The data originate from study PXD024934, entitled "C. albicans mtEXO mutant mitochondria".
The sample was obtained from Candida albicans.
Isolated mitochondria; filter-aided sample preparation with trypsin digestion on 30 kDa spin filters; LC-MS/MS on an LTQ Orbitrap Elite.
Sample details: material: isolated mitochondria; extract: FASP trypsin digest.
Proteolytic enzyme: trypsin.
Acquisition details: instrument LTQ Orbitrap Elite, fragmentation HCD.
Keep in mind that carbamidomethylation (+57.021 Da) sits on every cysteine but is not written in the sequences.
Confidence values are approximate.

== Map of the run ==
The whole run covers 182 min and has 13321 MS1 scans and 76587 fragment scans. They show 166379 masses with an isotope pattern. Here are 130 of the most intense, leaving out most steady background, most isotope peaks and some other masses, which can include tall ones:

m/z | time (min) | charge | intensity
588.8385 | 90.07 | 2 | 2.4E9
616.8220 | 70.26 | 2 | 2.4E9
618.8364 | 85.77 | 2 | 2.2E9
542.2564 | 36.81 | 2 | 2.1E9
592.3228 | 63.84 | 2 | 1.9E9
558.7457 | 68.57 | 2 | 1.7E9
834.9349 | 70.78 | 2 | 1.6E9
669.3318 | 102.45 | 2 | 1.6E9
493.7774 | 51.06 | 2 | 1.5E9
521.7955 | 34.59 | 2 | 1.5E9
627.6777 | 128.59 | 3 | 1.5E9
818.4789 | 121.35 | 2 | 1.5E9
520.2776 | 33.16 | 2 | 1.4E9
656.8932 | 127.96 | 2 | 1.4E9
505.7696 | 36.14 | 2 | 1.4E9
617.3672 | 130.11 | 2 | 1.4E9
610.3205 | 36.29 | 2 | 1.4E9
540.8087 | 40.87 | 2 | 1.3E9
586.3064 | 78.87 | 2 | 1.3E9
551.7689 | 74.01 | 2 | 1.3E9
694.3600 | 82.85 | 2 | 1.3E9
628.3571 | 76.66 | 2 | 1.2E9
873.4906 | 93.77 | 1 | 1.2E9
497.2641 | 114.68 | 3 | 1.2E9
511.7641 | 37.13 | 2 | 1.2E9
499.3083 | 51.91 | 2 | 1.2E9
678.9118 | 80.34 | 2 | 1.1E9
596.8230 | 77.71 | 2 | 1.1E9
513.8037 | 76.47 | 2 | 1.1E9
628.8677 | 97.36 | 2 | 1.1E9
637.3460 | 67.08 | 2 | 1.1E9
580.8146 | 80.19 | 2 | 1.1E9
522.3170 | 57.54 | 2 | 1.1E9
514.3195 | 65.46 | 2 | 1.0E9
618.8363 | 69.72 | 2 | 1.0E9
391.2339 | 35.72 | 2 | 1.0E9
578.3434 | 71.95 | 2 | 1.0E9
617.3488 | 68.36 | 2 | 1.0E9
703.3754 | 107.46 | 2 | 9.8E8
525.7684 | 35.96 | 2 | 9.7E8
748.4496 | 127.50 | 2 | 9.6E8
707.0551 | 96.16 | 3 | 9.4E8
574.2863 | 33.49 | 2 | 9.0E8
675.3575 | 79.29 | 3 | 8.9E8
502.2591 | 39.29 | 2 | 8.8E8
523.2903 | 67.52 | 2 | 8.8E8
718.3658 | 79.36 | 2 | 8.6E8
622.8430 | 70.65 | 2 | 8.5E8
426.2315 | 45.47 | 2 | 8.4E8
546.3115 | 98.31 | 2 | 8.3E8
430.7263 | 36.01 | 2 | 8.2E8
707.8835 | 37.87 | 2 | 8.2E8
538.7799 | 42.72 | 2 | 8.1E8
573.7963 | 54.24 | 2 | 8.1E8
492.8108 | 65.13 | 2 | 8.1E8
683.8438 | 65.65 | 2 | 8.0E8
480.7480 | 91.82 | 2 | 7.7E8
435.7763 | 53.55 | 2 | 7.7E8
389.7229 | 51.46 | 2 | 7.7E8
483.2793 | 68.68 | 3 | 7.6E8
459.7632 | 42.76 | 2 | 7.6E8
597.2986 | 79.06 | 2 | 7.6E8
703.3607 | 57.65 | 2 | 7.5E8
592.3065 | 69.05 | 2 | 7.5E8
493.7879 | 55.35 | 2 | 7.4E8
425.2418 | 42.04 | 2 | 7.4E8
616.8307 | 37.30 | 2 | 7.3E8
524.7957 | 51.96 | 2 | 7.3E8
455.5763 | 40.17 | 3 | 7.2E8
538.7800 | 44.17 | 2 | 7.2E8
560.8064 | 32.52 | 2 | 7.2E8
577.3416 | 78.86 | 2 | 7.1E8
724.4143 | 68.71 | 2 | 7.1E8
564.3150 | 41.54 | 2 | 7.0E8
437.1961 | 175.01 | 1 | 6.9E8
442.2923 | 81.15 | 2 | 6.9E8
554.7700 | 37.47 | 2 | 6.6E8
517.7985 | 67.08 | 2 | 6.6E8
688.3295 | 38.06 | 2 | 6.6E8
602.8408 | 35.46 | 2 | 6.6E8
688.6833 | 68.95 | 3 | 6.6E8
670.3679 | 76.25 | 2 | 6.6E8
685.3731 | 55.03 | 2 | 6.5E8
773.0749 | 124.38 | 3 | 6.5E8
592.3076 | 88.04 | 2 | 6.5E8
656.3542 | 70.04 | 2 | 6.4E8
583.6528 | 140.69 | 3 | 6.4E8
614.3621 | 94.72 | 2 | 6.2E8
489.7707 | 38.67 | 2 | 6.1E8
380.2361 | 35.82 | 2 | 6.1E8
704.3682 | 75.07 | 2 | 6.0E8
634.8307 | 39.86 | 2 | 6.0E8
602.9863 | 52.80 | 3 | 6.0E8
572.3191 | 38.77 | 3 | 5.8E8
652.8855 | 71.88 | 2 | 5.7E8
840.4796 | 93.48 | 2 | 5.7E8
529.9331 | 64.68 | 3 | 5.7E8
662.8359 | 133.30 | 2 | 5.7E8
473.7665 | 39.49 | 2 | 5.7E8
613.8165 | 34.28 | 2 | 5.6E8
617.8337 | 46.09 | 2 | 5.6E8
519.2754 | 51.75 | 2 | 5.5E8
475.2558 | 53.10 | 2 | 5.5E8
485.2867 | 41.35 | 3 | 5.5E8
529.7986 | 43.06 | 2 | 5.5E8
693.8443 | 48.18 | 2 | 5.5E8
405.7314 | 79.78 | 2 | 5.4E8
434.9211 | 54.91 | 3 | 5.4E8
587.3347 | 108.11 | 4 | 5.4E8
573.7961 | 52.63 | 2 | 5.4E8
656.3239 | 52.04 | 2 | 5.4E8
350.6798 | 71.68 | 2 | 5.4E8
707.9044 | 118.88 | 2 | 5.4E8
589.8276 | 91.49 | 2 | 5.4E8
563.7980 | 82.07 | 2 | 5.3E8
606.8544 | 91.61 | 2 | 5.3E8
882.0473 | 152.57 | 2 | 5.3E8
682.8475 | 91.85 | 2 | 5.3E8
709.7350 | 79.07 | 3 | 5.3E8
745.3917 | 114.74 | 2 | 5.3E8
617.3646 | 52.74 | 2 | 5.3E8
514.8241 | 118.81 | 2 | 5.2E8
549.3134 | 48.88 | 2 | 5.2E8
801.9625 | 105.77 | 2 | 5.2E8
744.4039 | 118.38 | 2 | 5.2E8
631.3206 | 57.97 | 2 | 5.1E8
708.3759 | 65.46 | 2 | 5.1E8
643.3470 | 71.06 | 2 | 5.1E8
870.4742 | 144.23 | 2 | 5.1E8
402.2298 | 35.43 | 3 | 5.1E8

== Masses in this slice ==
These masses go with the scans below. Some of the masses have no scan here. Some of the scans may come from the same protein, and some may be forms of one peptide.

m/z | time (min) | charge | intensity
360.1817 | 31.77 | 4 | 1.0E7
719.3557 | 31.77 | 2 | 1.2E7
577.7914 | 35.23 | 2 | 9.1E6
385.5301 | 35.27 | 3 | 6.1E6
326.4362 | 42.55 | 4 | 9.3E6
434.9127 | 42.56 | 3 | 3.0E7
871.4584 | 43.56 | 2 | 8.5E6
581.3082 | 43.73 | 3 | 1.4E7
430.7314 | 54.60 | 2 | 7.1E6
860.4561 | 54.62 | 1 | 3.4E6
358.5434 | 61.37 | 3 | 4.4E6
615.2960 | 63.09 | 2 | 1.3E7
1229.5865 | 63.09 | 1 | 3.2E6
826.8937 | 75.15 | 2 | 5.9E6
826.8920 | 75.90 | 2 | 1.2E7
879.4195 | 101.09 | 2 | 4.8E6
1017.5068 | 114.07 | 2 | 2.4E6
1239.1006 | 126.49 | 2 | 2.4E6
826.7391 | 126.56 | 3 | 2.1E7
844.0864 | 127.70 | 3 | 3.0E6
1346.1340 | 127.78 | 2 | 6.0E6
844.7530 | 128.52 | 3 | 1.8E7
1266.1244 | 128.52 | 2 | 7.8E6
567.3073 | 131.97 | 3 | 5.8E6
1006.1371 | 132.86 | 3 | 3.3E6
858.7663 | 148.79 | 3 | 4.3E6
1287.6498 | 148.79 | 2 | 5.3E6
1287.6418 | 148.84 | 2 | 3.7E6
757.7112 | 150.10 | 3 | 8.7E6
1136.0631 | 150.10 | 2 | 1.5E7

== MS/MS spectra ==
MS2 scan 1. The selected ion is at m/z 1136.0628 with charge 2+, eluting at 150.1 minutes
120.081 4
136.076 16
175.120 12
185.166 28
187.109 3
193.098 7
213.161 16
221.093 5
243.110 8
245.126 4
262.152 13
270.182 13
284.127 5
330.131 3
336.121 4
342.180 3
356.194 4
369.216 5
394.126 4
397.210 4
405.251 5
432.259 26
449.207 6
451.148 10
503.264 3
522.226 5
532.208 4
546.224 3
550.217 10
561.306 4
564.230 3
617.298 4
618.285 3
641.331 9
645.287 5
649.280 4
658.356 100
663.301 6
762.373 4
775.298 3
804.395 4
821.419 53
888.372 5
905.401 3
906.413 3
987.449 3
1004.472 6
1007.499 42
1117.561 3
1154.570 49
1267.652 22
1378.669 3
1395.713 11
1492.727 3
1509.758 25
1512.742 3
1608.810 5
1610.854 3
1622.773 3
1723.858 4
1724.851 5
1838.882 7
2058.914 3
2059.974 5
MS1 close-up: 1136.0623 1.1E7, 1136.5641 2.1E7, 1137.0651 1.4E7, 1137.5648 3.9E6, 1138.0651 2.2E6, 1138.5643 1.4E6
Explained peaks: 120.081 imm F, 136.076 imm Y, 175.120 y1, 185.166 a2, 193.098 int GY-CO, 213.161 b2, 221.093 int GY, 243.110 int NQ, 245.126 y2-NH3, 262.152 y2, 270.182 b3, 284.127 int PEG, 330.131 int DDV, 336.121 int GYD, 342.180 int VNQ, 356.194 int NQL, 394.126 int YDD, 397.210 int PEGI, 432.259 y4, 449.207 int IGYD, 451.148 int GYDD, 503.264 int NQLF, 561.306 y5, 641.331 y6-NH3, 645.287 b6-H2O, 658.356 y6, 663.301 b6, 762.373 b7, 804.395 y7-NH3, 821.419 y7, 987.449 b9-NH3, 1004.472 b9, 1007.499 y8, 1117.561 b10, 1154.570 y9, 1267.652 y10, 1395.713 y11, 1492.727 y12-NH3, 1509.758 y12, 1723.858 y14, 1724.851 y14 isotope, 1838.882 y15
Assignment: VIGYDDVNQLFWYPEGISR
Match confidence: 99%
Source protein: 1,3-beta-glucan synthase (GSC1, A0A1D8PCT0)

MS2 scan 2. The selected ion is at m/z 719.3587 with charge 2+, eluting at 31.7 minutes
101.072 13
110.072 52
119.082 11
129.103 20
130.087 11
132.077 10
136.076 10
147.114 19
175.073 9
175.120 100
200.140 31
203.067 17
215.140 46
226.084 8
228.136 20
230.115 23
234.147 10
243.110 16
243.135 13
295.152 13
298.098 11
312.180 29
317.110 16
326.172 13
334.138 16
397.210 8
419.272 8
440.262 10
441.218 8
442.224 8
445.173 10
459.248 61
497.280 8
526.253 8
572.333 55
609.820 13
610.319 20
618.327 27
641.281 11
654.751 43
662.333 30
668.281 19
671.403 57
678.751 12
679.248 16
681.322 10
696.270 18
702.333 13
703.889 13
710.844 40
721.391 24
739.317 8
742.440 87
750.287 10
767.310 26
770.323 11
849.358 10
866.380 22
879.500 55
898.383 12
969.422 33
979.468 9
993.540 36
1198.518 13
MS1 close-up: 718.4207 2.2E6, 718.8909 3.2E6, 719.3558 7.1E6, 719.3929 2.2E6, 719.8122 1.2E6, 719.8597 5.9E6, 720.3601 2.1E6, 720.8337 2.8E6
Explained peaks: 101.072 imm Q, 110.072 imm H, 175.073 a2, 175.120 y1, 203.067 b2, 243.110 int NQ, 295.152 y2-NH3, 312.180 y2, 317.110 b3, 442.224 y3-NH3, 445.173 b4, 459.248 y3, 497.280 y8 2+, 572.333 y4, 609.820 y10-NH3 2+, 618.327 y10 2+, 668.281 a6, 671.403 y5, 679.248 b6-NH3, 696.270 b6, 710.844 parent-NH3 2+, 739.317 a7, 742.440 y6, 750.287 b7-NH3, 767.310 b7, 849.358 b8-NH3, 866.380 b8, 879.500 y7, 979.468 b9, 993.540 y8
Assignment: SDNQNHAVIFHR
Match confidence: 99%
Source protein: 1,3-beta-glucan synthase (GSC1, A0A1D8PCT0)

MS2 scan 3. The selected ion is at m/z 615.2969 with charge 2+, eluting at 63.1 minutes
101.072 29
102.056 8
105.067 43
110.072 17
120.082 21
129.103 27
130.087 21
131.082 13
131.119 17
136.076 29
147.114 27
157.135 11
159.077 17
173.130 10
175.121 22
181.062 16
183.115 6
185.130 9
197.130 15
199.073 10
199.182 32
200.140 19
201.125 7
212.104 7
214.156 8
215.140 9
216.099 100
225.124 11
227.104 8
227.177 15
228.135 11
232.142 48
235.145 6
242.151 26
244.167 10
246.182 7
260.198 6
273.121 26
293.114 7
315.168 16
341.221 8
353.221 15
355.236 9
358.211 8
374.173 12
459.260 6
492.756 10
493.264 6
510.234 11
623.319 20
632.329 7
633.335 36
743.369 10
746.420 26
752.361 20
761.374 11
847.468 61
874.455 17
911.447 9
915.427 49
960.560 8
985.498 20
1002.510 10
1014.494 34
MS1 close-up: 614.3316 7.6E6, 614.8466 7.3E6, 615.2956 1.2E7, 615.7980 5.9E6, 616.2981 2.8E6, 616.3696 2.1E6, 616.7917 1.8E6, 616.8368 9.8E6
Explained peaks: 101.072 imm Q, 102.056 imm E, 136.076 imm Y, 175.121 y1, 199.073 b2-NH3, 216.099 b2, 232.142 y2, 315.168 b3, 510.234 y4, 623.319 y5, 752.361 y6, 915.427 y7, 1014.494 y8
Assignment: SQVYEIYDGR
Match confidence: 99%
Source protein: 1,3-beta-glucan synthase (GSC1, A0A1D8PCT0)
Probable second peptide in the scan: ILQIEEEQVK [z=2] - 147.114 y1, 227.177 b2, 246.182 y2, 355.236 b3, 632.329 y5, 761.374 y6, 874.455 y7, 1002.510 y8

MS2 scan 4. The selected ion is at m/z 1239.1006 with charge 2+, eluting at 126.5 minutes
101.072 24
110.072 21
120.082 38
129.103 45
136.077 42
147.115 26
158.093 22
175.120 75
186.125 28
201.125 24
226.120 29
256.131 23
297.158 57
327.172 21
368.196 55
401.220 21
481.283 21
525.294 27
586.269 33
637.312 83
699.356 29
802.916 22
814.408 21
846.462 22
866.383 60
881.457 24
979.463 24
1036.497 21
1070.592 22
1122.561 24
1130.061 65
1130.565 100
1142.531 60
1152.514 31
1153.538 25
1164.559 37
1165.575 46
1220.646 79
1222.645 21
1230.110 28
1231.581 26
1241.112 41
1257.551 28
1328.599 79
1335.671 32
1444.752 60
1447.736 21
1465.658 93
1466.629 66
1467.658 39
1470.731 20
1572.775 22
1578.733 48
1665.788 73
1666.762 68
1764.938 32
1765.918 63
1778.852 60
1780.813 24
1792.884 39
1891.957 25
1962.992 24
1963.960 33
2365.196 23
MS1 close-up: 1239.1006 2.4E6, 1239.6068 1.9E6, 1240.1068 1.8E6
Explained peaks: 101.072 imm Q, 110.072 imm H, 136.077 imm Y, 158.093 y1-NH3, 175.120 y1, 201.125 int LS, 256.131 int SPA, 297.158 int PAQ, 368.196 int PAQA, 481.283 int PAQAL, 586.269 b6, 637.312 y5, 699.356 b7, 866.383 y8, 881.457 b9-H2O, 979.463 y9, 1130.061 y21 2+, 1130.565 y21 2+ isotope, 1142.531 y10, 1164.559 y22-H2O 2+, 1220.646 b12, 1230.110 parent-H2O 2+, 1257.551 y11, 1328.599 y12, 1335.671 b13, 1465.658 y13, 1578.733 y14, 1665.788 y15, 1778.852 y16, 1891.957 y17, 1962.992 y18
Assignment: MSPAQALLSLHADYIGGDNANYR
Match confidence: 99%
Source protein: 1,3-beta-glucan synthase (GSC1, A0A1D8PCT0)

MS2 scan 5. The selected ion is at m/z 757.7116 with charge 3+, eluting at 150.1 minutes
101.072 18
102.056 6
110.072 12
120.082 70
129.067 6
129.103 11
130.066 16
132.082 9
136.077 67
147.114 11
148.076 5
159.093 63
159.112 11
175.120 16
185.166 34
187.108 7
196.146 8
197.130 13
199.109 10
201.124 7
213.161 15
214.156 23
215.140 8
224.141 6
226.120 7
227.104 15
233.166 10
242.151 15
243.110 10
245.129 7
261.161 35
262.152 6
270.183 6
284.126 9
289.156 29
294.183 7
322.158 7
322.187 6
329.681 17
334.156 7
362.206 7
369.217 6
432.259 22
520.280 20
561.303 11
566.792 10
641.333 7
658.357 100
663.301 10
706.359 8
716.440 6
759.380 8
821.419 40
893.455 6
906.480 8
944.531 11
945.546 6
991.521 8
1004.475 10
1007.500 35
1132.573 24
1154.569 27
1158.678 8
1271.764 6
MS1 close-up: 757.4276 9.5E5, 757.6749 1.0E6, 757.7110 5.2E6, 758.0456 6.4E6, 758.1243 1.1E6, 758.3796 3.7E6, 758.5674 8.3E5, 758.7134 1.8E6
Same neutral mass as scan 1, at another charge and at about the same time. Shared peaks include scan 1's y1, y2, y4, y5, y6, y7, y8 and y9.
Explained peaks: 101.072 imm Q, 102.056 imm E, 120.082 imm F, 136.077 imm Y, 159.093 imm W, 175.120 y1, 185.166 a2, 199.109 int PE-CO, 201.124 int IS, 213.161 b2, 214.156 int QL-CO, 227.104 int PE, 233.166 int LF-CO, 242.151 int QL, 243.110 int NQ, 245.129 y2-NH3, 261.161 int LF, 262.152 y2, 270.183 b3, 284.126 int PEG, 329.681 y6 2+, 334.156 int FW, 432.259 y4, 561.303 y5, 641.333 y6-NH3, 658.357 y6, 663.301 b6, 821.419 y7, 1004.475 b9, 1007.500 y8, 1154.569 y9
Assignment: VIGYDDVNQLFWYPEGISR
Match confidence: 99%
Source protein: 1,3-beta-glucan synthase (GSC1, A0A1D8PCT0)

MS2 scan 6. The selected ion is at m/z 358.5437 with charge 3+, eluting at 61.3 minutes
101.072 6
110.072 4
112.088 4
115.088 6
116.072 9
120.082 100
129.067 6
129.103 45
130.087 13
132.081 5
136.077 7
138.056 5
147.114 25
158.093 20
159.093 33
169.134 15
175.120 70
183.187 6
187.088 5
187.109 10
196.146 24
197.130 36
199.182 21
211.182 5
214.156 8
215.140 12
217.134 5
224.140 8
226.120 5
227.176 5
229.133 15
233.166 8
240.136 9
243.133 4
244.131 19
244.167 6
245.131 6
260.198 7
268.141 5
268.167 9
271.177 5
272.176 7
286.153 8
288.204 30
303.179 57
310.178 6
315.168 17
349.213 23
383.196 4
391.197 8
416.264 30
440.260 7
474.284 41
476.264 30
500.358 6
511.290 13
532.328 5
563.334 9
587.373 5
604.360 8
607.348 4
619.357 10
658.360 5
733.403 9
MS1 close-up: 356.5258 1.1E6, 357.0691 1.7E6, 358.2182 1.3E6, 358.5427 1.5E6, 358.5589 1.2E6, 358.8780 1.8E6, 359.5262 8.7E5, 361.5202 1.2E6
Explained peaks: 112.088 imm R-NH3, 120.082 imm F, 158.093 y1-NH3, 175.120 y1, 226.120 b2-H2O, 229.133 y2-NH3, 244.131 b2, 268.167 int PVA, 286.153 y3-NH3, 303.179 y3, 383.196 int DPVA, 416.264 y4, 511.290 b5, 563.334 y5, 658.360 b6
Assignment: KDPVAFLGAR
Match confidence: 99%
Source protein: 1,3-beta-glucan synthase (GSC1, A0A1D8PCT0)

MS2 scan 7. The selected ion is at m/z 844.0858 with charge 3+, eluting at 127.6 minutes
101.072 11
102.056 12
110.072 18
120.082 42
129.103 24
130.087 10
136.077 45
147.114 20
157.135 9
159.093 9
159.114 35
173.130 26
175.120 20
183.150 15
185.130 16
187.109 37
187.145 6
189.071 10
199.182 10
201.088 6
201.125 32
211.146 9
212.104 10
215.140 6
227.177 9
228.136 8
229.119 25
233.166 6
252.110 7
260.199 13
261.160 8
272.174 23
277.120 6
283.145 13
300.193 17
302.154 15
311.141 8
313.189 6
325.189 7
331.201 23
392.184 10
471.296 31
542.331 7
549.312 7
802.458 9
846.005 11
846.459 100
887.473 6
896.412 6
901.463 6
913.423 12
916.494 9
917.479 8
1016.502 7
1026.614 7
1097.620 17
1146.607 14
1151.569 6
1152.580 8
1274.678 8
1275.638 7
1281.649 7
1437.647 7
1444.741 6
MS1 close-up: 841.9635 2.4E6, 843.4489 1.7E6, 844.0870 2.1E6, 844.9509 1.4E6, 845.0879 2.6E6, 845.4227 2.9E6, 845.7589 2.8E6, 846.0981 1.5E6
Explained peaks: 102.056 imm E, 110.072 imm H, 120.082 imm F, 129.103 y1-H2O, 130.087 y1-NH3, 136.077 imm Y, 147.114 y1, 159.114 a2, 187.109 b2, 260.199 y2, 300.193 b3, 325.189 int PNL, 471.296 y4, 542.331 y5, 802.458 y7, 913.423 b16 2+, 916.494 y8, 1281.649 y11
Assignment: SVLAEFEEMNVEHVNPYAPNLK
Match confidence: 90%
Source protein: 1,3-beta-glucan synthase (GSC1, A0A1D8PCT0)

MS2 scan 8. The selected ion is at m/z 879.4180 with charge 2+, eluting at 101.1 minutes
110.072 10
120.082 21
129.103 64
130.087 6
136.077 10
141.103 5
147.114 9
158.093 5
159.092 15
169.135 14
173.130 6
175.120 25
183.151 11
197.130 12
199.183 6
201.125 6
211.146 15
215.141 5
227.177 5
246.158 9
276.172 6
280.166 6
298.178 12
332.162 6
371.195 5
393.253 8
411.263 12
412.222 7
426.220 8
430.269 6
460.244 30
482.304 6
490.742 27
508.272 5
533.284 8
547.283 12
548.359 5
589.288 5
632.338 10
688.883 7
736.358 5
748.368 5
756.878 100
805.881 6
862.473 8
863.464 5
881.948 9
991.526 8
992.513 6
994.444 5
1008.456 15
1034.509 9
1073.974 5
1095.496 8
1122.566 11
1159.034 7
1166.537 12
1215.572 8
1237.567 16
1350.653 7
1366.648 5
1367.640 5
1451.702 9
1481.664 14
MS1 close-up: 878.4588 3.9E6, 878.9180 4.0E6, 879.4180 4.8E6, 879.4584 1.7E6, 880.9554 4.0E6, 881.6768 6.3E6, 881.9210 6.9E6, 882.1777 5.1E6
Explained peaks: 120.082 imm F, 158.093 y1-NH3, 175.120 y1, 276.172 b2, 548.359 y4, 991.526 y8, 1122.566 y9, 1366.648 y11, 1367.640 y11 isotope, 1481.664 y12
Assignment: FKDDEMENAEFLLR isolated at M+1
Match confidence: 90%
Source protein: 1,3-beta-glucan synthase (GSC1, A0A1D8PCT0)

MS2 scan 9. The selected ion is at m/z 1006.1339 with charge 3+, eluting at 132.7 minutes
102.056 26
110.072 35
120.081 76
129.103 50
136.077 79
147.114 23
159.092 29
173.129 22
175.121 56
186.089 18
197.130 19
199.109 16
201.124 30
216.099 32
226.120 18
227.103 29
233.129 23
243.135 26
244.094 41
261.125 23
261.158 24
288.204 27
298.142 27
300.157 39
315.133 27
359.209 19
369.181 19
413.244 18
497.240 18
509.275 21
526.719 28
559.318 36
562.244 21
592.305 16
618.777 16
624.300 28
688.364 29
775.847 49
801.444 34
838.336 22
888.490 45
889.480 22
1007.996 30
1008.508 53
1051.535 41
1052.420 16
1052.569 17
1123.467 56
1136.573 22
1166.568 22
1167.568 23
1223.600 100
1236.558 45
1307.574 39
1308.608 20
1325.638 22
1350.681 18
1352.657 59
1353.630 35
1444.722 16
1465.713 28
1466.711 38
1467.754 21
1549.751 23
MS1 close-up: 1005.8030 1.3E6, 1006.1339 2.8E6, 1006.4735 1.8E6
Explained peaks: 102.056 imm E, 110.072 imm H, 136.077 imm Y, 173.129 int SL-CO, 175.121 y1, 186.089 int GQ, 201.124 int SL, 216.099 int QD-CO, 243.135 int EL, 244.094 int QD, 288.204 y2, 300.157 int DAL, 315.133 int ANE, 526.719 b10 2+, 559.318 y5, 562.244 b11 2+, 618.777 b12 2+, 688.364 y6, 775.847 b15 2+, 801.444 y7, 838.336 b8, 888.490 y8, 1051.535 y9, 1052.420 b10, 1123.467 b11, 1166.568 y10, 1167.568 y10 isotope, 1223.600 y11, 1236.558 b12, 1307.574 b13, 1352.657 y12, 1465.713 y13, 1466.711 y13 isotope
Assignment: AAEEHGQDVDALANELEGDYSLEAAEIR isolated at M+1
Match confidence: 80%
Other possibilities: AAEEHGQDVDALAN(deam)ELEGDYSLEAAEIR (20%)
A deamidated peptide is hard to tell from a heavier isotope of the unmodified one.
Source protein: 1,3-beta-glucan synthase (GSC1, A0A1D8PCT0)

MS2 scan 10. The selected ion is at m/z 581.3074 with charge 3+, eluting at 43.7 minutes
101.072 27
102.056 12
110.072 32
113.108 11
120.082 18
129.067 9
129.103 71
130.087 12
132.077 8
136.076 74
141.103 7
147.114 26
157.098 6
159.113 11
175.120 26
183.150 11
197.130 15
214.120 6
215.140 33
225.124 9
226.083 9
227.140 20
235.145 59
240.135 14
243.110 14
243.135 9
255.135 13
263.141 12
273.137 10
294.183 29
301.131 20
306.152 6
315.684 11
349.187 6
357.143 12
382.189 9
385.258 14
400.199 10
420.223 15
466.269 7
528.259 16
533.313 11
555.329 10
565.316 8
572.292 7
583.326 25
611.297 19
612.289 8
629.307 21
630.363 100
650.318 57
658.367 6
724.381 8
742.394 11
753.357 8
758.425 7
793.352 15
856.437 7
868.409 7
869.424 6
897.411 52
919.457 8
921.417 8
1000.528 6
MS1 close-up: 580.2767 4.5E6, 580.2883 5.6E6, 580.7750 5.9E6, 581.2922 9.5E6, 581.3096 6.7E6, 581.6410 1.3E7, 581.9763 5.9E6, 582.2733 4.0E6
Explained peaks: 101.072 imm Q, 110.072 imm H, 136.076 imm Y, 175.120 y1, 273.137 a2, 301.131 b2, 306.152 b5-H2O 2+, 315.684 y6 2+, 349.187 y3, 382.189 b3-H2O, 400.199 b3, 420.223 y4, 528.259 b4, 533.313 y5, 611.297 b5-H2O, 612.289 b5-NH3, 629.307 b5, 630.363 y6, 724.381 b6-H2O, 742.394 b6, 758.425 y7, 856.437 b7, 1000.528 y9
Assignment: HYVQTINQQPLASSR
Match confidence: 99%
Source protein: 1,3-beta-glucan synthase (GSC1, A0A1D8PCT0)

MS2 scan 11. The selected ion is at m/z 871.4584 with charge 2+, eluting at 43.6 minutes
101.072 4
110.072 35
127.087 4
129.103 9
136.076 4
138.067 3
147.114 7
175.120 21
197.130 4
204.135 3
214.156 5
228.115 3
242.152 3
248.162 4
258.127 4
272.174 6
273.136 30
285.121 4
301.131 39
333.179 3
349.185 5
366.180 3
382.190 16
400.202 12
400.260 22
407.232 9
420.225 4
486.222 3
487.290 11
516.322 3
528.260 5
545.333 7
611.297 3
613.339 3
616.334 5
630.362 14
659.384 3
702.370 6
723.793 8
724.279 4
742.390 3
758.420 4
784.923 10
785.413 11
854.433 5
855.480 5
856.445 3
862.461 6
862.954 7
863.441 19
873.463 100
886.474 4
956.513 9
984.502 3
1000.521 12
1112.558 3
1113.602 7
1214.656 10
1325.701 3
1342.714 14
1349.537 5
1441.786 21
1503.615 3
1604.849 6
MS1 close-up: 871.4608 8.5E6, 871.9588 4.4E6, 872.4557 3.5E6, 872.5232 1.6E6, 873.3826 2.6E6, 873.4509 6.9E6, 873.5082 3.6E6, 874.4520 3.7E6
Same neutral mass as scan 10, in a different charge state and at about the same time. Shared peaks include scan 10's b6, b7, y1, y3, y4, y6, y7 and y9.
Explained peaks: 101.072 imm Q, 110.072 imm H, 136.076 imm Y, 175.120 y1, 273.136 a2, 301.131 b2, 349.185 y3, 382.190 b3-H2O, 400.202 b3, 420.225 y4, 528.260 b4, 611.297 b5-H2O, 613.339 y6-NH3, 630.362 y6, 742.390 b6, 758.420 y7, 856.445 b7, 862.461 parent-H2O 2+, 862.954 parent-NH3 2+, 886.474 y8, 984.502 b8, 1000.521 y9, 1112.558 b9, 1113.602 y10, 1214.656 y11, 1325.701 y12-NH3, 1342.714 y12, 1441.786 y13, 1604.849 y14
Assignment: HYVQTINQQPLASSR
Match confidence: 99%
Source protein: 1,3-beta-glucan synthase (GSC1, A0A1D8PCT0)

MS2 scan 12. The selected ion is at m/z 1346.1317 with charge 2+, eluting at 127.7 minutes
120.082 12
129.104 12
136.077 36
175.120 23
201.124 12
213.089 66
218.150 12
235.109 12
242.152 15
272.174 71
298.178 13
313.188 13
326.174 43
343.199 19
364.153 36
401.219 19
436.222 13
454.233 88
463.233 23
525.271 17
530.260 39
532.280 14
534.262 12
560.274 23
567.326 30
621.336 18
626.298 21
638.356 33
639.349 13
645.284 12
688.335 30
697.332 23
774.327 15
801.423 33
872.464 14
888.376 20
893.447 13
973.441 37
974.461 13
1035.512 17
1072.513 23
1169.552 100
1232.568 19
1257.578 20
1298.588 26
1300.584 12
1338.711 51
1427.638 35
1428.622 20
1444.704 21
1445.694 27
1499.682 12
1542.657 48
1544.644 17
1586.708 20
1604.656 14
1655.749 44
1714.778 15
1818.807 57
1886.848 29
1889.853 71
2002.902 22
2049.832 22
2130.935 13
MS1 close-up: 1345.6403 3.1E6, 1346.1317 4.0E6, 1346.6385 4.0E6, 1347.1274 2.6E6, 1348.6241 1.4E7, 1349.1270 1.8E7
Explained peaks: 136.077 imm Y, 175.120 y1, 213.089 int PD, 235.109 b2, 242.152 int LQ, 272.174 y2, 313.188 int QIA, 326.174 int PDL, 401.219 y3, 454.233 int PDLQ, 525.271 int PALNE, 530.260 y4, 532.280 a5, 560.274 b5, 638.356 int PDLQIA, 645.284 y5, 688.335 b6, 774.327 y6, 801.423 b7, 872.464 b8, 888.376 y7, 1035.512 b9, 1072.513 y9, 1169.552 y10, 1298.588 y11, 1427.638 y12, 1542.657 y13, 1655.749 y14, 1818.807 y15, 1889.853 y16, 2002.902 y17
Assignment: AYPDLQIAYLDEEPALNEDEEPR isolated at M+1
Match confidence: 99%
Source protein: 1,3-beta-glucan synthase (GSC1, A0A1D8PCT0)

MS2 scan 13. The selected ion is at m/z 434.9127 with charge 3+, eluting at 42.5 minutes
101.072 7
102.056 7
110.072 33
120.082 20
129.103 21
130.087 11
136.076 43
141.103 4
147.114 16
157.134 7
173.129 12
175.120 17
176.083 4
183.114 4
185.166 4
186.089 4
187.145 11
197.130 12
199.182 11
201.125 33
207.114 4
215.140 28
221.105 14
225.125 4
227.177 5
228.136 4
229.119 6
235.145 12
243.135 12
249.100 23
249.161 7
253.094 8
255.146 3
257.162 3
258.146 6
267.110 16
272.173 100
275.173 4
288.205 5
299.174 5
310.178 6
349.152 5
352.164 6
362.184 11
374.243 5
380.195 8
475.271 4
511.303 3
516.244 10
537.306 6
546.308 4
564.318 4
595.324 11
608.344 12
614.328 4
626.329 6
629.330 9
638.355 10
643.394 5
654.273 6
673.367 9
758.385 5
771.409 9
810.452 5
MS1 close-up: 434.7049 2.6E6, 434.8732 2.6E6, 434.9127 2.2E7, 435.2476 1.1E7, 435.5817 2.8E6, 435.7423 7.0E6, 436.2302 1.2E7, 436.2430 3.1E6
Explained peaks: 101.072 imm Q, 102.056 a1, 110.072 imm H, 129.103 y1-H2O, 130.087 y1-NH3, 147.114 y1, 249.100 b2-H2O, 257.162 y2-H2O, 258.146 y2-NH3, 267.110 b2, 275.173 y2, 352.164 int DHV, 362.184 b3-H2O, 374.243 y3, 380.195 b3, 475.271 b4-H2O, 511.303 y4, 546.308 b5-H2O, 564.318 b5, 626.329 y5, 810.452 y7
Assignment: EHLLAIDHVQK
Match confidence: 99%
Source protein: 1,3-beta-glucan synthase (GSC1, A0A1D8PCT0)

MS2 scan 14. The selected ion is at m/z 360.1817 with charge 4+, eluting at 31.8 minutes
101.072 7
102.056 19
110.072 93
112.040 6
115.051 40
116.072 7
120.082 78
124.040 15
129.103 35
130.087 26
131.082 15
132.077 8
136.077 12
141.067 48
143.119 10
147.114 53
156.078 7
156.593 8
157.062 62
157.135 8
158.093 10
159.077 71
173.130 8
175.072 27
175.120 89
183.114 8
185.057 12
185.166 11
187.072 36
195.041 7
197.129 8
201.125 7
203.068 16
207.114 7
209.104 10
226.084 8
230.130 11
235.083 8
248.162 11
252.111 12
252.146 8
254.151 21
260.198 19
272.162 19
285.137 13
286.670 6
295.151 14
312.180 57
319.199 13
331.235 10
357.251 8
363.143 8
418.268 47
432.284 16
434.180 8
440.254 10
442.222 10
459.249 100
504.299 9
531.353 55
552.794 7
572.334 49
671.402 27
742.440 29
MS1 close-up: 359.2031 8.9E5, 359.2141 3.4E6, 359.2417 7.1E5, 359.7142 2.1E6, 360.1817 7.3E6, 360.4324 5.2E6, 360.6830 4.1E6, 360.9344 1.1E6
The same neutral mass as scan 2, in a different charge state and at about the same time. The peaks in common include scan 2's b2, y1, y2, y3, y4, y5 and y6.
Explained peaks: 101.072 imm Q, 110.072 imm H, 120.082 imm F, 156.593 y2 2+, 158.093 y1-NH3, 175.072 a2, 175.120 y1, 185.057 b2-H2O, 203.068 b2, 209.104 int HA, 230.130 y3 2+, 252.111 int NH, 285.137 int FH, 286.670 y4 2+, 295.151 y2-NH3, 312.180 y2, 440.254 y7 2+, 442.222 y3-NH3, 459.249 y3, 552.794 y9-NH3 2+, 572.334 y4, 671.402 y5, 742.440 y6
Assignment: SDNQNHAVIFHR
Match confidence: 99%
Source protein: 1,3-beta-glucan synthase (GSC1, A0A1D8PCT0)

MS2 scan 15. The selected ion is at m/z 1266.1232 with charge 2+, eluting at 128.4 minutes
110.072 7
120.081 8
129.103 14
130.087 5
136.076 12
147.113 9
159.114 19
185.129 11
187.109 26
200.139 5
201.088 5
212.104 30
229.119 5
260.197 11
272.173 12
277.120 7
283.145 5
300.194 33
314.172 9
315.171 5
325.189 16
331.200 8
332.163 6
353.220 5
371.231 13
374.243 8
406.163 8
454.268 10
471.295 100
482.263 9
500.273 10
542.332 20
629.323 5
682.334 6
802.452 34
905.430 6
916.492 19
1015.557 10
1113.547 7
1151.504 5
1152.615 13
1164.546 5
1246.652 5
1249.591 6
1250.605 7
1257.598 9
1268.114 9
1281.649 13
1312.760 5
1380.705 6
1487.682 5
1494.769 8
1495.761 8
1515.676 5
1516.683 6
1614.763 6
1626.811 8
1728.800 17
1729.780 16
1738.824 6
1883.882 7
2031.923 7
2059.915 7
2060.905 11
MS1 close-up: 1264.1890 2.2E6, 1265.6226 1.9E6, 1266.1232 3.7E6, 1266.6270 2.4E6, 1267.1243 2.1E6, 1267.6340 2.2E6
Explained peaks: 110.072 imm H, 120.081 imm F, 129.103 y1-H2O, 130.087 y1-NH3, 136.076 imm Y, 147.113 y1, 159.114 a2, 185.129 int LA, 187.109 b2, 201.088 int AE, 212.104 int NP, 229.119 int VE, 260.197 y2, 277.120 int EF, 300.194 b3, 314.172 int LAE, 325.189 int PNL, 332.163 int PYA, 353.220 b4-H2O, 371.231 b4, 374.243 y3, 406.163 int EFE, 454.268 y4-NH3, 471.295 y4, 482.263 b5-H2O, 500.273 b5, 542.332 y5, 629.323 b6-H2O, 802.452 y7, 905.430 b8, 916.492 y8, 1015.557 y9, 1152.615 y10, 1249.591 b11, 1250.605 b11 isotope, 1281.649 y11, 1380.705 y12, 1487.682 a13, 1494.769 y13, 1495.761 y13 isotope, 1515.676 b13, 1516.683 b13 isotope, 1614.763 b14, 1728.800 b15, 1883.882 y16, 2059.915 b18, 2060.905 b18 isotope
Assignment: SVLAEFEEMNVEHVNPYAPNLK isolated at M+1
Match confidence: 95%
Other possibilities: SVLAEFEEMN(deam)VEHVNPYAPNLK (5%)
A deamidated peptide is hard to tell from a heavier isotope of the unmodified one.
Source protein: 1,3-beta-glucan synthase (GSC1, A0A1D8PCT0)

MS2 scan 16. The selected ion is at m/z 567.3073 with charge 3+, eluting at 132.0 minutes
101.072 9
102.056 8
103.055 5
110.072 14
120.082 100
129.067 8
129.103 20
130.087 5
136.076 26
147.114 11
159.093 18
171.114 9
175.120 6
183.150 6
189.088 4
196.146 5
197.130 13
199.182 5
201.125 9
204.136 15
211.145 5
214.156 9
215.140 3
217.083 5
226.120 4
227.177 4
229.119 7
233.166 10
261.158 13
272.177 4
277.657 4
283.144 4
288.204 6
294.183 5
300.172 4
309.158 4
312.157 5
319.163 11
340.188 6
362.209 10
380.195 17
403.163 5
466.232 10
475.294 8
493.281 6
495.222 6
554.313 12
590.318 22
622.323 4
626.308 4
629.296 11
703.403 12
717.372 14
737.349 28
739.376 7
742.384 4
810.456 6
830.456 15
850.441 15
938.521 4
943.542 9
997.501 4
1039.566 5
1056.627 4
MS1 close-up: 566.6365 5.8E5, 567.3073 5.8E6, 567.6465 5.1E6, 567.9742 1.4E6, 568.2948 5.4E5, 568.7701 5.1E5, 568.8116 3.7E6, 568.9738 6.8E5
Explained peaks: 102.056 imm E, 110.072 imm H, 120.082 imm F, 129.103 y1-H2O, 130.087 y1-NH3, 147.114 y1, 201.125 int DI-CO, 215.140 a2, 229.119 int DI, 261.158 y2, 362.209 y3, 380.195 b3, 475.294 y4, 493.281 b4, 495.222 int HIED, 590.318 y5, 622.323 b5, 703.403 y6, 737.349 b6, 850.441 b7, 997.501 b8
Assignment: IEHIEDIFIDLTNK
Match confidence: 99%
Source protein: 1,3-beta-glucan synthase (GSC1, A0A1D8PCT0)
Probable second peptide in the scan: IPIETFQELYFDGK [z=3] - 204.136 y2, 211.145 b2, 319.163 y3, 466.232 y4, 629.296 y5, 742.384 y6

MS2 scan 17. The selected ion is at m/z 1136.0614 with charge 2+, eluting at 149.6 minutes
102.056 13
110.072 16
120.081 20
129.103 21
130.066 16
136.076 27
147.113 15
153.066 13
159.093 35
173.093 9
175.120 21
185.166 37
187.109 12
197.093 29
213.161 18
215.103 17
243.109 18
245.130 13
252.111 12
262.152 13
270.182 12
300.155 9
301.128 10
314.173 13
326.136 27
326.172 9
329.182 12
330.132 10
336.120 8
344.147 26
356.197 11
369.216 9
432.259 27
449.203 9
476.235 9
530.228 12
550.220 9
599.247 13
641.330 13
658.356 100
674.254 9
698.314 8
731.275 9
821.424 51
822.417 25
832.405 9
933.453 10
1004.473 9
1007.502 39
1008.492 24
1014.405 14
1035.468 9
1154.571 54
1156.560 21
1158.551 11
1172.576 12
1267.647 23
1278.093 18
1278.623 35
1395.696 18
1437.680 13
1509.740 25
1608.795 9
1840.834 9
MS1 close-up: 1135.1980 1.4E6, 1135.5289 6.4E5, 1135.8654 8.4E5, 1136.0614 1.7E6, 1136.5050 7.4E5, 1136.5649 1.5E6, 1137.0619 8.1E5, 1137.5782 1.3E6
The same precursor as scan 1. Shared peaks include that scan's y4, y6, y7, y8, y9, y10, y11 and y12.
Explained peaks: 102.056 imm E, 120.081 imm F, 136.076 imm Y, 159.093 imm W, 175.120 y1, 185.166 a2, 187.109 int DV-CO, 213.161 b2, 215.103 int DV, 243.109 int NQ, 262.152 y2, 270.182 b3, 300.155 int EGI, 330.132 int DDV, 336.120 int GYD, 356.197 int NQL, 432.259 y4, 449.203 int IGYD, 641.330 y6-NH3, 658.356 y6, 821.424 y7, 1004.473 b9, 1007.502 y8, 1154.571 y9, 1267.647 y10, 1395.696 y11, 1509.740 y12
Assignment: VIGYDDVNQLFWYPEGISR
Match confidence: 99%
Source protein: 1,3-beta-glucan synthase (GSC1, A0A1D8PCT0)

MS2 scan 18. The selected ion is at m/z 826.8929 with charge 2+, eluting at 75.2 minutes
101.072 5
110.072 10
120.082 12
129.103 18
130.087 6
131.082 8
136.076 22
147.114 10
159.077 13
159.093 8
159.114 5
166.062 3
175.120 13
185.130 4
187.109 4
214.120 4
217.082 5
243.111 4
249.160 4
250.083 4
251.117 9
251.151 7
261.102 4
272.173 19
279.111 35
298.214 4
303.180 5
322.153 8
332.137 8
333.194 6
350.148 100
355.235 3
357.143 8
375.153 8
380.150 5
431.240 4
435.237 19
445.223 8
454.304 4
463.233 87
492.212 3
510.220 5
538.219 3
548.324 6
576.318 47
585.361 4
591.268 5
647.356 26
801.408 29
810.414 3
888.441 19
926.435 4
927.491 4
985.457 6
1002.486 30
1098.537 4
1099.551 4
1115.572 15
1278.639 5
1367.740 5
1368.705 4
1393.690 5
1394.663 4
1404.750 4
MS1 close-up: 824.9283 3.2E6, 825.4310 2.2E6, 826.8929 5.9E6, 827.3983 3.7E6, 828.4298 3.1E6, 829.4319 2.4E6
Explained peaks: 101.072 imm Q, 131.082 a2, 136.076 imm Y, 159.077 b2, 175.120 y1, 303.180 y2, 357.143 b4-H2O, 375.153 b4, 380.150 int TDY, 431.240 y3, 510.220 a5, 538.219 b5, 591.268 y4, 801.408 y6, 888.441 y7, 985.457 y8-NH3, 1002.486 y8, 1098.537 y9-NH3, 1115.572 y9, 1278.639 y10
Assignment: SATDYLNSPLCQQR
Match confidence: 99%
Source protein: 1,3-beta-glucan synthase (GSC1, A0A1D8PCT0)

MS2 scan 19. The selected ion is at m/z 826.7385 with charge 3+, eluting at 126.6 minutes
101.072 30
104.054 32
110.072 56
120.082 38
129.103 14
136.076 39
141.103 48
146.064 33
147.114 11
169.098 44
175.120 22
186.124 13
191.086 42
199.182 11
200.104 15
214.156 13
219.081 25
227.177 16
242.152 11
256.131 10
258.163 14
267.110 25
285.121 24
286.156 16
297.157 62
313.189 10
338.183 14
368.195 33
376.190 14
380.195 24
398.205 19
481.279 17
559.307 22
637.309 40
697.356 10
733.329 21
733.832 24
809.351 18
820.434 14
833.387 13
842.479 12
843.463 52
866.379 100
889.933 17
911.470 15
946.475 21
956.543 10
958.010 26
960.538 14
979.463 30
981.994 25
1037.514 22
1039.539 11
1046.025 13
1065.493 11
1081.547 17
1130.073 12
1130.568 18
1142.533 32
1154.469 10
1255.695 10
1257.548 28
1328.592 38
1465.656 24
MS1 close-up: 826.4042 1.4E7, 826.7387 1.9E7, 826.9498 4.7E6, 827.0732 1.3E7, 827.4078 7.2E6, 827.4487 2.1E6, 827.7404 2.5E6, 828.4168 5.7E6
Explained peaks: 101.072 imm Q, 104.054 imm M, 110.072 imm H, 136.076 imm Y, 141.103 int PA-CO, 169.098 int PA, 175.120 y1, 191.086 a2, 199.182 int LL-CO, 200.104 int AQ, 219.081 b2, 227.177 int LL, 256.131 int SPA, 297.157 int PAQ, 313.189 int QAL, 338.183 y2, 368.195 int PAQA, 481.279 int PAQAL, 637.309 y5, 733.329 y13 2+, 733.832 y13 2+ isotope, 809.351 y7, 833.387 y15 2+, 866.379 y8, 889.933 y16 2+, 946.475 y17 2+, 979.463 y9, 981.994 y18 2+, 1037.514 y19-NH3 2+, 1046.025 y19 2+, 1081.547 y20 2+, 1130.073 y21 2+, 1130.568 y21 2+ isotope, 1142.533 y10, 1257.548 y11, 1328.592 y12, 1465.656 y13
Assignment: MSPAQALLSLHADYIGGDNANYR isolated at M+1
Match confidence: 99%
Source protein: 1,3-beta-glucan synthase (GSC1, A0A1D8PCT0)

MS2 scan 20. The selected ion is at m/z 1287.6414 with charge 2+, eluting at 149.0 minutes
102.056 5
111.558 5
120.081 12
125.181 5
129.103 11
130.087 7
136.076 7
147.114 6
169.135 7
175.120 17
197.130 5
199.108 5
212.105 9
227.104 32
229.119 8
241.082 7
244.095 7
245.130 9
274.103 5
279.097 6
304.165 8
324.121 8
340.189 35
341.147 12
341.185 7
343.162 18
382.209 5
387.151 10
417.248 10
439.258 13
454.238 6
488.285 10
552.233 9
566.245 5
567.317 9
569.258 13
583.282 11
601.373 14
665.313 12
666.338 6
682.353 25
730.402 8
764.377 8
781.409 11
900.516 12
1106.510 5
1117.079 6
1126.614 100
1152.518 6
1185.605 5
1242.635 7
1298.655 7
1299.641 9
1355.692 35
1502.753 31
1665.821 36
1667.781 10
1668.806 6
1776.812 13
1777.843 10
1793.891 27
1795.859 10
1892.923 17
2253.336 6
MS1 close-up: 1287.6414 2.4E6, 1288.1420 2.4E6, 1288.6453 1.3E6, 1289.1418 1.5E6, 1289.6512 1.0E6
Explained peaks: 102.056 imm E, 120.081 imm F, 136.076 imm Y, 175.120 y1, 199.108 int PE-CO, 212.105 int NP, 227.104 int PE, 229.119 b2, 244.095 int EN, 304.165 y2, 340.189 int PEL, 341.147 int ENP, 343.162 b3, 417.248 y3, 439.258 int PELV, 488.285 y4, 552.233 b5-NH3, 567.317 int PELVQ, 569.258 b5, 601.373 y5, 665.313 b6-NH3, 682.353 b6, 730.402 y6, 764.377 b7-NH3, 781.409 b7, 900.516 y8, 1126.614 y10, 1298.655 y12, 1355.692 y13, 1502.753 y14, 1665.821 y15, 1793.891 y16, 1892.923 y17
Assignment: VENPELVQYFGGDPEGLELALER
Match confidence: 99%
Source protein: 1,3-beta-glucan synthase (GSC1, A0A1D8PCT0)

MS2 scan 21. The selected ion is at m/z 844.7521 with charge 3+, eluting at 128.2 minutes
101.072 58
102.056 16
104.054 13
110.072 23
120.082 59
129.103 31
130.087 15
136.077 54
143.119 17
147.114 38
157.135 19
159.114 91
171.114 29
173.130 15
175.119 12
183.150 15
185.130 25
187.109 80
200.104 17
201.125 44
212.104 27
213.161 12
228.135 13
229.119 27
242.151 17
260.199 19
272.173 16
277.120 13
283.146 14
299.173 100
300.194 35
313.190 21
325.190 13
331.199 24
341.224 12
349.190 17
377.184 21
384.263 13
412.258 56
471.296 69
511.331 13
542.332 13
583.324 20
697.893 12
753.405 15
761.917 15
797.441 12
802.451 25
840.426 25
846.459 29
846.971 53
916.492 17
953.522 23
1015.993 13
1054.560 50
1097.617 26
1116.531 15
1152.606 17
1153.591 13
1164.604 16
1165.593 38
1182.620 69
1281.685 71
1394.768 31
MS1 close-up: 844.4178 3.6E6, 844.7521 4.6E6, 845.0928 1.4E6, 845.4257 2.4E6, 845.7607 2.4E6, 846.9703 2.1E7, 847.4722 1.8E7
Explained peaks: 102.056 imm E, 104.054 imm M, 110.072 imm H, 120.082 imm F, 129.103 y1-H2O, 130.087 y1-NH3, 136.077 imm Y, 147.114 y1, 159.114 a2, 187.109 b2, 260.199 y2, 300.194 b3, 325.190 int PNL, 471.296 y4, 542.332 y5, 802.451 y7, 916.492 y8, 1015.993 y17 2+
Assignment: SVLAEFEEMNVEHVNPYAPNLK isolated at M+2
Match confidence: 90%
Source protein: 1,3-beta-glucan synthase (GSC1, A0A1D8PCT0)

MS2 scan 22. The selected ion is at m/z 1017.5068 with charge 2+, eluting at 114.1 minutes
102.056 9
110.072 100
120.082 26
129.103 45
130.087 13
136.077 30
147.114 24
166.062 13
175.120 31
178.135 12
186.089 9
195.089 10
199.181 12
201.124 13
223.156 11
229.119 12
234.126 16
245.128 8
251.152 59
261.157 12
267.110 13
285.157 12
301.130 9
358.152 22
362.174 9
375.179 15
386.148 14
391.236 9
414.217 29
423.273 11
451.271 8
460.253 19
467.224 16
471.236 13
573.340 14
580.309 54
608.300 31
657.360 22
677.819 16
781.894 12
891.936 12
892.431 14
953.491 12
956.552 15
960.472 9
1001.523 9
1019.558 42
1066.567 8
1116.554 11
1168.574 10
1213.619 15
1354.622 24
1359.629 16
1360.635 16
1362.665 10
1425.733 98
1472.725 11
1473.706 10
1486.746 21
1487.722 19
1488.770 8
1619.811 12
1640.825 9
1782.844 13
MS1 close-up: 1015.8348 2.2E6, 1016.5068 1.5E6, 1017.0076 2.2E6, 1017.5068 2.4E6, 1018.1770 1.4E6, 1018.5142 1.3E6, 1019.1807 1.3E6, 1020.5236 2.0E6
Explained peaks: 110.072 imm H, 120.082 imm F, 136.077 imm Y, 175.120 y1, 186.089 int NA, 195.089 int GH, 223.156 a2, 251.152 b2, 301.130 int HY, 358.152 int HYG, 414.217 b3, 471.236 b4, 608.300 b5, 781.894 y13 2+, 891.936 y15 2+, 892.431 y15 2+ isotope, 953.491 y8, 960.472 y16 2+, 1066.567 y9, 1213.619 y10, 1425.733 y12, 1619.811 y14, 1782.844 y15
Assignment: LHYGHPDFLNATFMLTR isolated at M+1
Match confidence: 90%
Source protein: 1,3-beta-glucan synthase (GSC1, A0A1D8PCT0)

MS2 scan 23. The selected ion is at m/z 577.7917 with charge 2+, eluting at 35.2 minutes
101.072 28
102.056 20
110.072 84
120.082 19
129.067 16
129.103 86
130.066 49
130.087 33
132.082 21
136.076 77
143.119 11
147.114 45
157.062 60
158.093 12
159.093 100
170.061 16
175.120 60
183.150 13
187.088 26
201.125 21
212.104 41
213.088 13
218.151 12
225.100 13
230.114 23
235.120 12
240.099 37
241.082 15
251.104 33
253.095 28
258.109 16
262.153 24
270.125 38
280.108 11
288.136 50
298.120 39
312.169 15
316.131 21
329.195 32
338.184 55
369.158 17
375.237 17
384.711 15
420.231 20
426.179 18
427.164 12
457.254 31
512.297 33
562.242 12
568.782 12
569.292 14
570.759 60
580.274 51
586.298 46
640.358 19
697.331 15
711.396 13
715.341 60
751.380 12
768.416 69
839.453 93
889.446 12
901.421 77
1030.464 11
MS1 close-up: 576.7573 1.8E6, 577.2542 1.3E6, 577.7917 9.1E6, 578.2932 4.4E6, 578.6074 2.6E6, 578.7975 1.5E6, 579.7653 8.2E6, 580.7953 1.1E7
Explained peaks: 101.072 imm Q, 102.056 a1, 110.072 imm H, 158.093 y1-NH3, 159.093 imm W, 175.120 y1, 262.153 y2, 288.136 a2, 298.120 b2-H2O, 312.169 y5-NH3 2+, 316.131 b2, 338.184 int HLS, 369.158 b3-H2O, 375.237 y3, 384.711 y7 2+, 420.231 y8 2+, 426.179 b4-H2O, 512.297 y4, 568.782 parent-H2O 2+, 640.358 y5, 711.396 y6, 768.416 y7, 839.453 y8
Assignment: EWAGAQHLSR
Match confidence: 99%
Source protein: 1,3-beta-glucan synthase (GSC1, A0A1D8PCT0)

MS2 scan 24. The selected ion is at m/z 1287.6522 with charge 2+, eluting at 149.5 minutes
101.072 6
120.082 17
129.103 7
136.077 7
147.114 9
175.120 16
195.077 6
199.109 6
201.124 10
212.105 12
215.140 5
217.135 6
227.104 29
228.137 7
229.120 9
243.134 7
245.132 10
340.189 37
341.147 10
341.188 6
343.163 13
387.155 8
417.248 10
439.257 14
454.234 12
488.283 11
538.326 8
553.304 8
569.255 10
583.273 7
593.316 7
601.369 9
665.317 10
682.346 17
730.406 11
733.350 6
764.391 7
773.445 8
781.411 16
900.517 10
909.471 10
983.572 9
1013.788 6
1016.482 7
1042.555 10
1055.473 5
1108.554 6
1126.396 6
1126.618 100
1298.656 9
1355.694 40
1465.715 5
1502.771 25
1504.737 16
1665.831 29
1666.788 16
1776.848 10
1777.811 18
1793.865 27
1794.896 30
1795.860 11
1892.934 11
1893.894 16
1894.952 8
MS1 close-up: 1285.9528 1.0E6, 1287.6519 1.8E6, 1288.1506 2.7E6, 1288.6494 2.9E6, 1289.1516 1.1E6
Same precursor as scan 20. Recurring here: that scan's y8, y10, y12, y13, y14, y15, y16 and y17.
Explained peaks: 101.072 imm Q, 120.082 imm F, 136.077 imm Y, 175.120 y1, 199.109 int PE-CO, 201.124 a2, 212.105 int NP, 215.140 int EL-CO, 227.104 int PE, 228.137 int VQ, 229.120 b2, 243.134 int EL, 340.189 int PEL, 341.147 int ENP, 343.163 b3, 417.248 y3, 439.257 int PELV, 454.234 int NPEL, 488.283 y4, 569.255 b5, 601.369 y5, 665.317 b6-NH3, 682.346 b6, 730.406 y6, 764.391 b7-NH3, 781.411 b7, 900.517 y8, 909.471 b8, 1126.618 y10, 1298.656 y12, 1355.694 y13, 1502.771 y14, 1665.831 y15, 1776.848 y16-NH3, 1793.865 y16, 1892.934 y17
Assignment: VENPELVQYFGGDPEGLELALER
Match confidence: 99%
Source protein: 1,3-beta-glucan synthase (GSC1, A0A1D8PCT0)

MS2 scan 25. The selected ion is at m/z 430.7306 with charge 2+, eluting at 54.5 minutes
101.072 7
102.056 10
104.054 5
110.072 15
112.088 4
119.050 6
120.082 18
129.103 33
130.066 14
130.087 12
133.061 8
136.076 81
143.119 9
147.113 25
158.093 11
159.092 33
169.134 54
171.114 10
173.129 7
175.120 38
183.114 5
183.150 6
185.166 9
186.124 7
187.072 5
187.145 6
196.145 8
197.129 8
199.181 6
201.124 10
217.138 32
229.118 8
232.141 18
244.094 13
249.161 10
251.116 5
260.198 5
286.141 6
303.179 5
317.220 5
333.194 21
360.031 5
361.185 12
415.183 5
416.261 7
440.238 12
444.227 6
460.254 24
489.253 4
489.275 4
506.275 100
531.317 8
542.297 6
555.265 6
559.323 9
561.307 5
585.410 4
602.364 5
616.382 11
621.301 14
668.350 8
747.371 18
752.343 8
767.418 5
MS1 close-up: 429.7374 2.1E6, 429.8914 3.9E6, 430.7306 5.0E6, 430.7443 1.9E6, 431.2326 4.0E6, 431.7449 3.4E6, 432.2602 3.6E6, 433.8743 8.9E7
Explained peaks: 102.056 imm E, 129.103 y1-H2O, 130.087 y1-NH3, 143.119 a2, 147.113 y1, 159.092 imm W, 171.114 b2, 333.194 y2, 444.227 y3-H2O, 561.307 y4, 747.371 y6
Assignment: LGEVEWK
Match confidence: 99%
Source protein: 1,3-beta-glucan synthase (GSC1, A0A1D8PCT0)
Probable second peptide in the scan: KLANDWVVEGR [z=3] - 175.120 y1, 232.141 y2, 361.185 y3, 460.254 y4, 542.297 b5, 559.323 y5

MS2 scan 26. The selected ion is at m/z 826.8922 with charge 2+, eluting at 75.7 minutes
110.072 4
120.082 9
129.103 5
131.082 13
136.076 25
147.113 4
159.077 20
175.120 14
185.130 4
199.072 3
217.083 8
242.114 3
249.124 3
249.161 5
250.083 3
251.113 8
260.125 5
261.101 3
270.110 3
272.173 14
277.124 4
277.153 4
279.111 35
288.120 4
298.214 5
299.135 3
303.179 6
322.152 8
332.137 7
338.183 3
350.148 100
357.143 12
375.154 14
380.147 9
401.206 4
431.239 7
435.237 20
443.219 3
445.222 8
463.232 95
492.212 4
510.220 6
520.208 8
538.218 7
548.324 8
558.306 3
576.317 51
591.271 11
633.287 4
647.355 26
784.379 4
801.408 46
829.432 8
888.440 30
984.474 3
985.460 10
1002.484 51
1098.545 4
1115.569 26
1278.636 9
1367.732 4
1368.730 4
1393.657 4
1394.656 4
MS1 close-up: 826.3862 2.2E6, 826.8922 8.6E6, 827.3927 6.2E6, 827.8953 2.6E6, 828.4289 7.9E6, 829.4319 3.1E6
The same precursor as scan 18. Shared peaks include scan 18's y2, y3, y4, y6, y7, y8, y9 and y10.
Explained peaks: 131.082 a2, 136.076 imm Y, 159.077 b2, 175.120 y1, 242.114 b3-H2O, 260.125 b3, 270.110 int ATD-H2O, 288.120 int ATD, 299.135 int NSP, 303.179 y2, 357.143 b4-H2O, 375.154 b4, 380.147 int TDY, 431.239 y3, 510.220 a5, 520.208 b5-H2O, 538.218 b5, 591.271 y4, 633.287 b6-H2O, 784.379 y6-NH3, 801.408 y6, 888.440 y7, 984.474 y8-H2O, 985.460 y8-NH3, 1002.484 y8, 1098.545 y9-NH3, 1115.569 y9, 1278.636 y10, 1393.657 y11, 1394.656 y11 isotope
Assignment: SATDYLNSPLCQQR
Match confidence: 99%
Source protein: 1,3-beta-glucan synthase (GSC1, A0A1D8PCT0)

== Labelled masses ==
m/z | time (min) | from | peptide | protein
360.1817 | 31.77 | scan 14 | SDNQNHAVIFHR | GSC1
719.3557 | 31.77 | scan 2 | SDNQNHAVIFHR | GSC1
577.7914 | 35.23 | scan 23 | EWAGAQHLSR | GSC1
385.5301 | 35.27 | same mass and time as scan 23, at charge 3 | EWAGAQHLSR | GSC1
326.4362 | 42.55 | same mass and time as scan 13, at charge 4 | EHLLAIDHVQK | GSC1
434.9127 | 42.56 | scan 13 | EHLLAIDHVQK | GSC1
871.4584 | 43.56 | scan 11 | HYVQTINQQPLASSR | GSC1
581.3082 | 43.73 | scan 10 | HYVQTINQQPLASSR | GSC1
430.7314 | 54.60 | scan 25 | LGEVEWK | GSC1
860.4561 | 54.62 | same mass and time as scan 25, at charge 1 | LGEVEWK | GSC1
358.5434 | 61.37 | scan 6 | KDPVAFLGAR | GSC1
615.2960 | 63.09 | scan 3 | SQVYEIYDGR | GSC1
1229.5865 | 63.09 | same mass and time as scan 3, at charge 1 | SQVYEIYDGR | GSC1
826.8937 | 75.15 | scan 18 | SATDYLNSPLCQQR | GSC1
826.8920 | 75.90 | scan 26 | SATDYLNSPLCQQR | GSC1
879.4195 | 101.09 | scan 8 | FKDDEMENAEFLLR isolated at M+1 | GSC1
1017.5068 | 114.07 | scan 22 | LHYGHPDFLNATFMLTR isolated at M+1 | GSC1
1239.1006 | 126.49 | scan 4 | MSPAQALLSLHADYIGGDNANYR | GSC1
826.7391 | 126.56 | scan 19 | MSPAQALLSLHADYIGGDNANYR isolated at M+1 | GSC1
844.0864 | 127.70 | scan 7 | SVLAEFEEMNVEHVNPYAPNLK | GSC1
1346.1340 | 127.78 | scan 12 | AYPDLQIAYLDEEPALNEDEEPR isolated at M+1 | GSC1
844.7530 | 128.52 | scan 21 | SVLAEFEEMNVEHVNPYAPNLK isolated at M+2 | GSC1
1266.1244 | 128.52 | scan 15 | SVLAEFEEMNVEHVNPYAPNLK isolated at M+1 | GSC1
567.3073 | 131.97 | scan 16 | IEHIEDIFIDLTNK | GSC1
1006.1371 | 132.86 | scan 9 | AAEEHGQDVDALANELEGDYSLEAAEIR isolated at M+1 (uncertain) | GSC1
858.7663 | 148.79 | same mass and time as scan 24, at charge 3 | VENPELVQYFGGDPEGLELALER | GSC1
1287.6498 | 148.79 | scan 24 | VENPELVQYFGGDPEGLELALER | GSC1
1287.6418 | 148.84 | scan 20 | VENPELVQYFGGDPEGLELALER | GSC1
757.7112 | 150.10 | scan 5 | VIGYDDVNQLFWYPEGISR | GSC1
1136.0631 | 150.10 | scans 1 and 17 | VIGYDDVNQLFWYPEGISR | GSC1

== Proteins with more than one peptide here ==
- Scans 1, 2, 3, 4, 5, 6, 7, 8, 9, 10, 11, 12, 13, 14, 15, 16, 17, 18, 19, 20, 21, 22, 23, 24, 25 and 26: 17 peptides of 1,3-beta-glucan synthase (GSC1, A0A1D8PCT0). These scans cover residues 161-174, 200-222, 263-290, 333-346, 369-378, 389-407, 428-434, 480-494, 523-532, 766-776, 973-995, 1013-1049, 1086-1097, 1120-1141, 1149-1158 and 1195-1211 of its 1897 residues.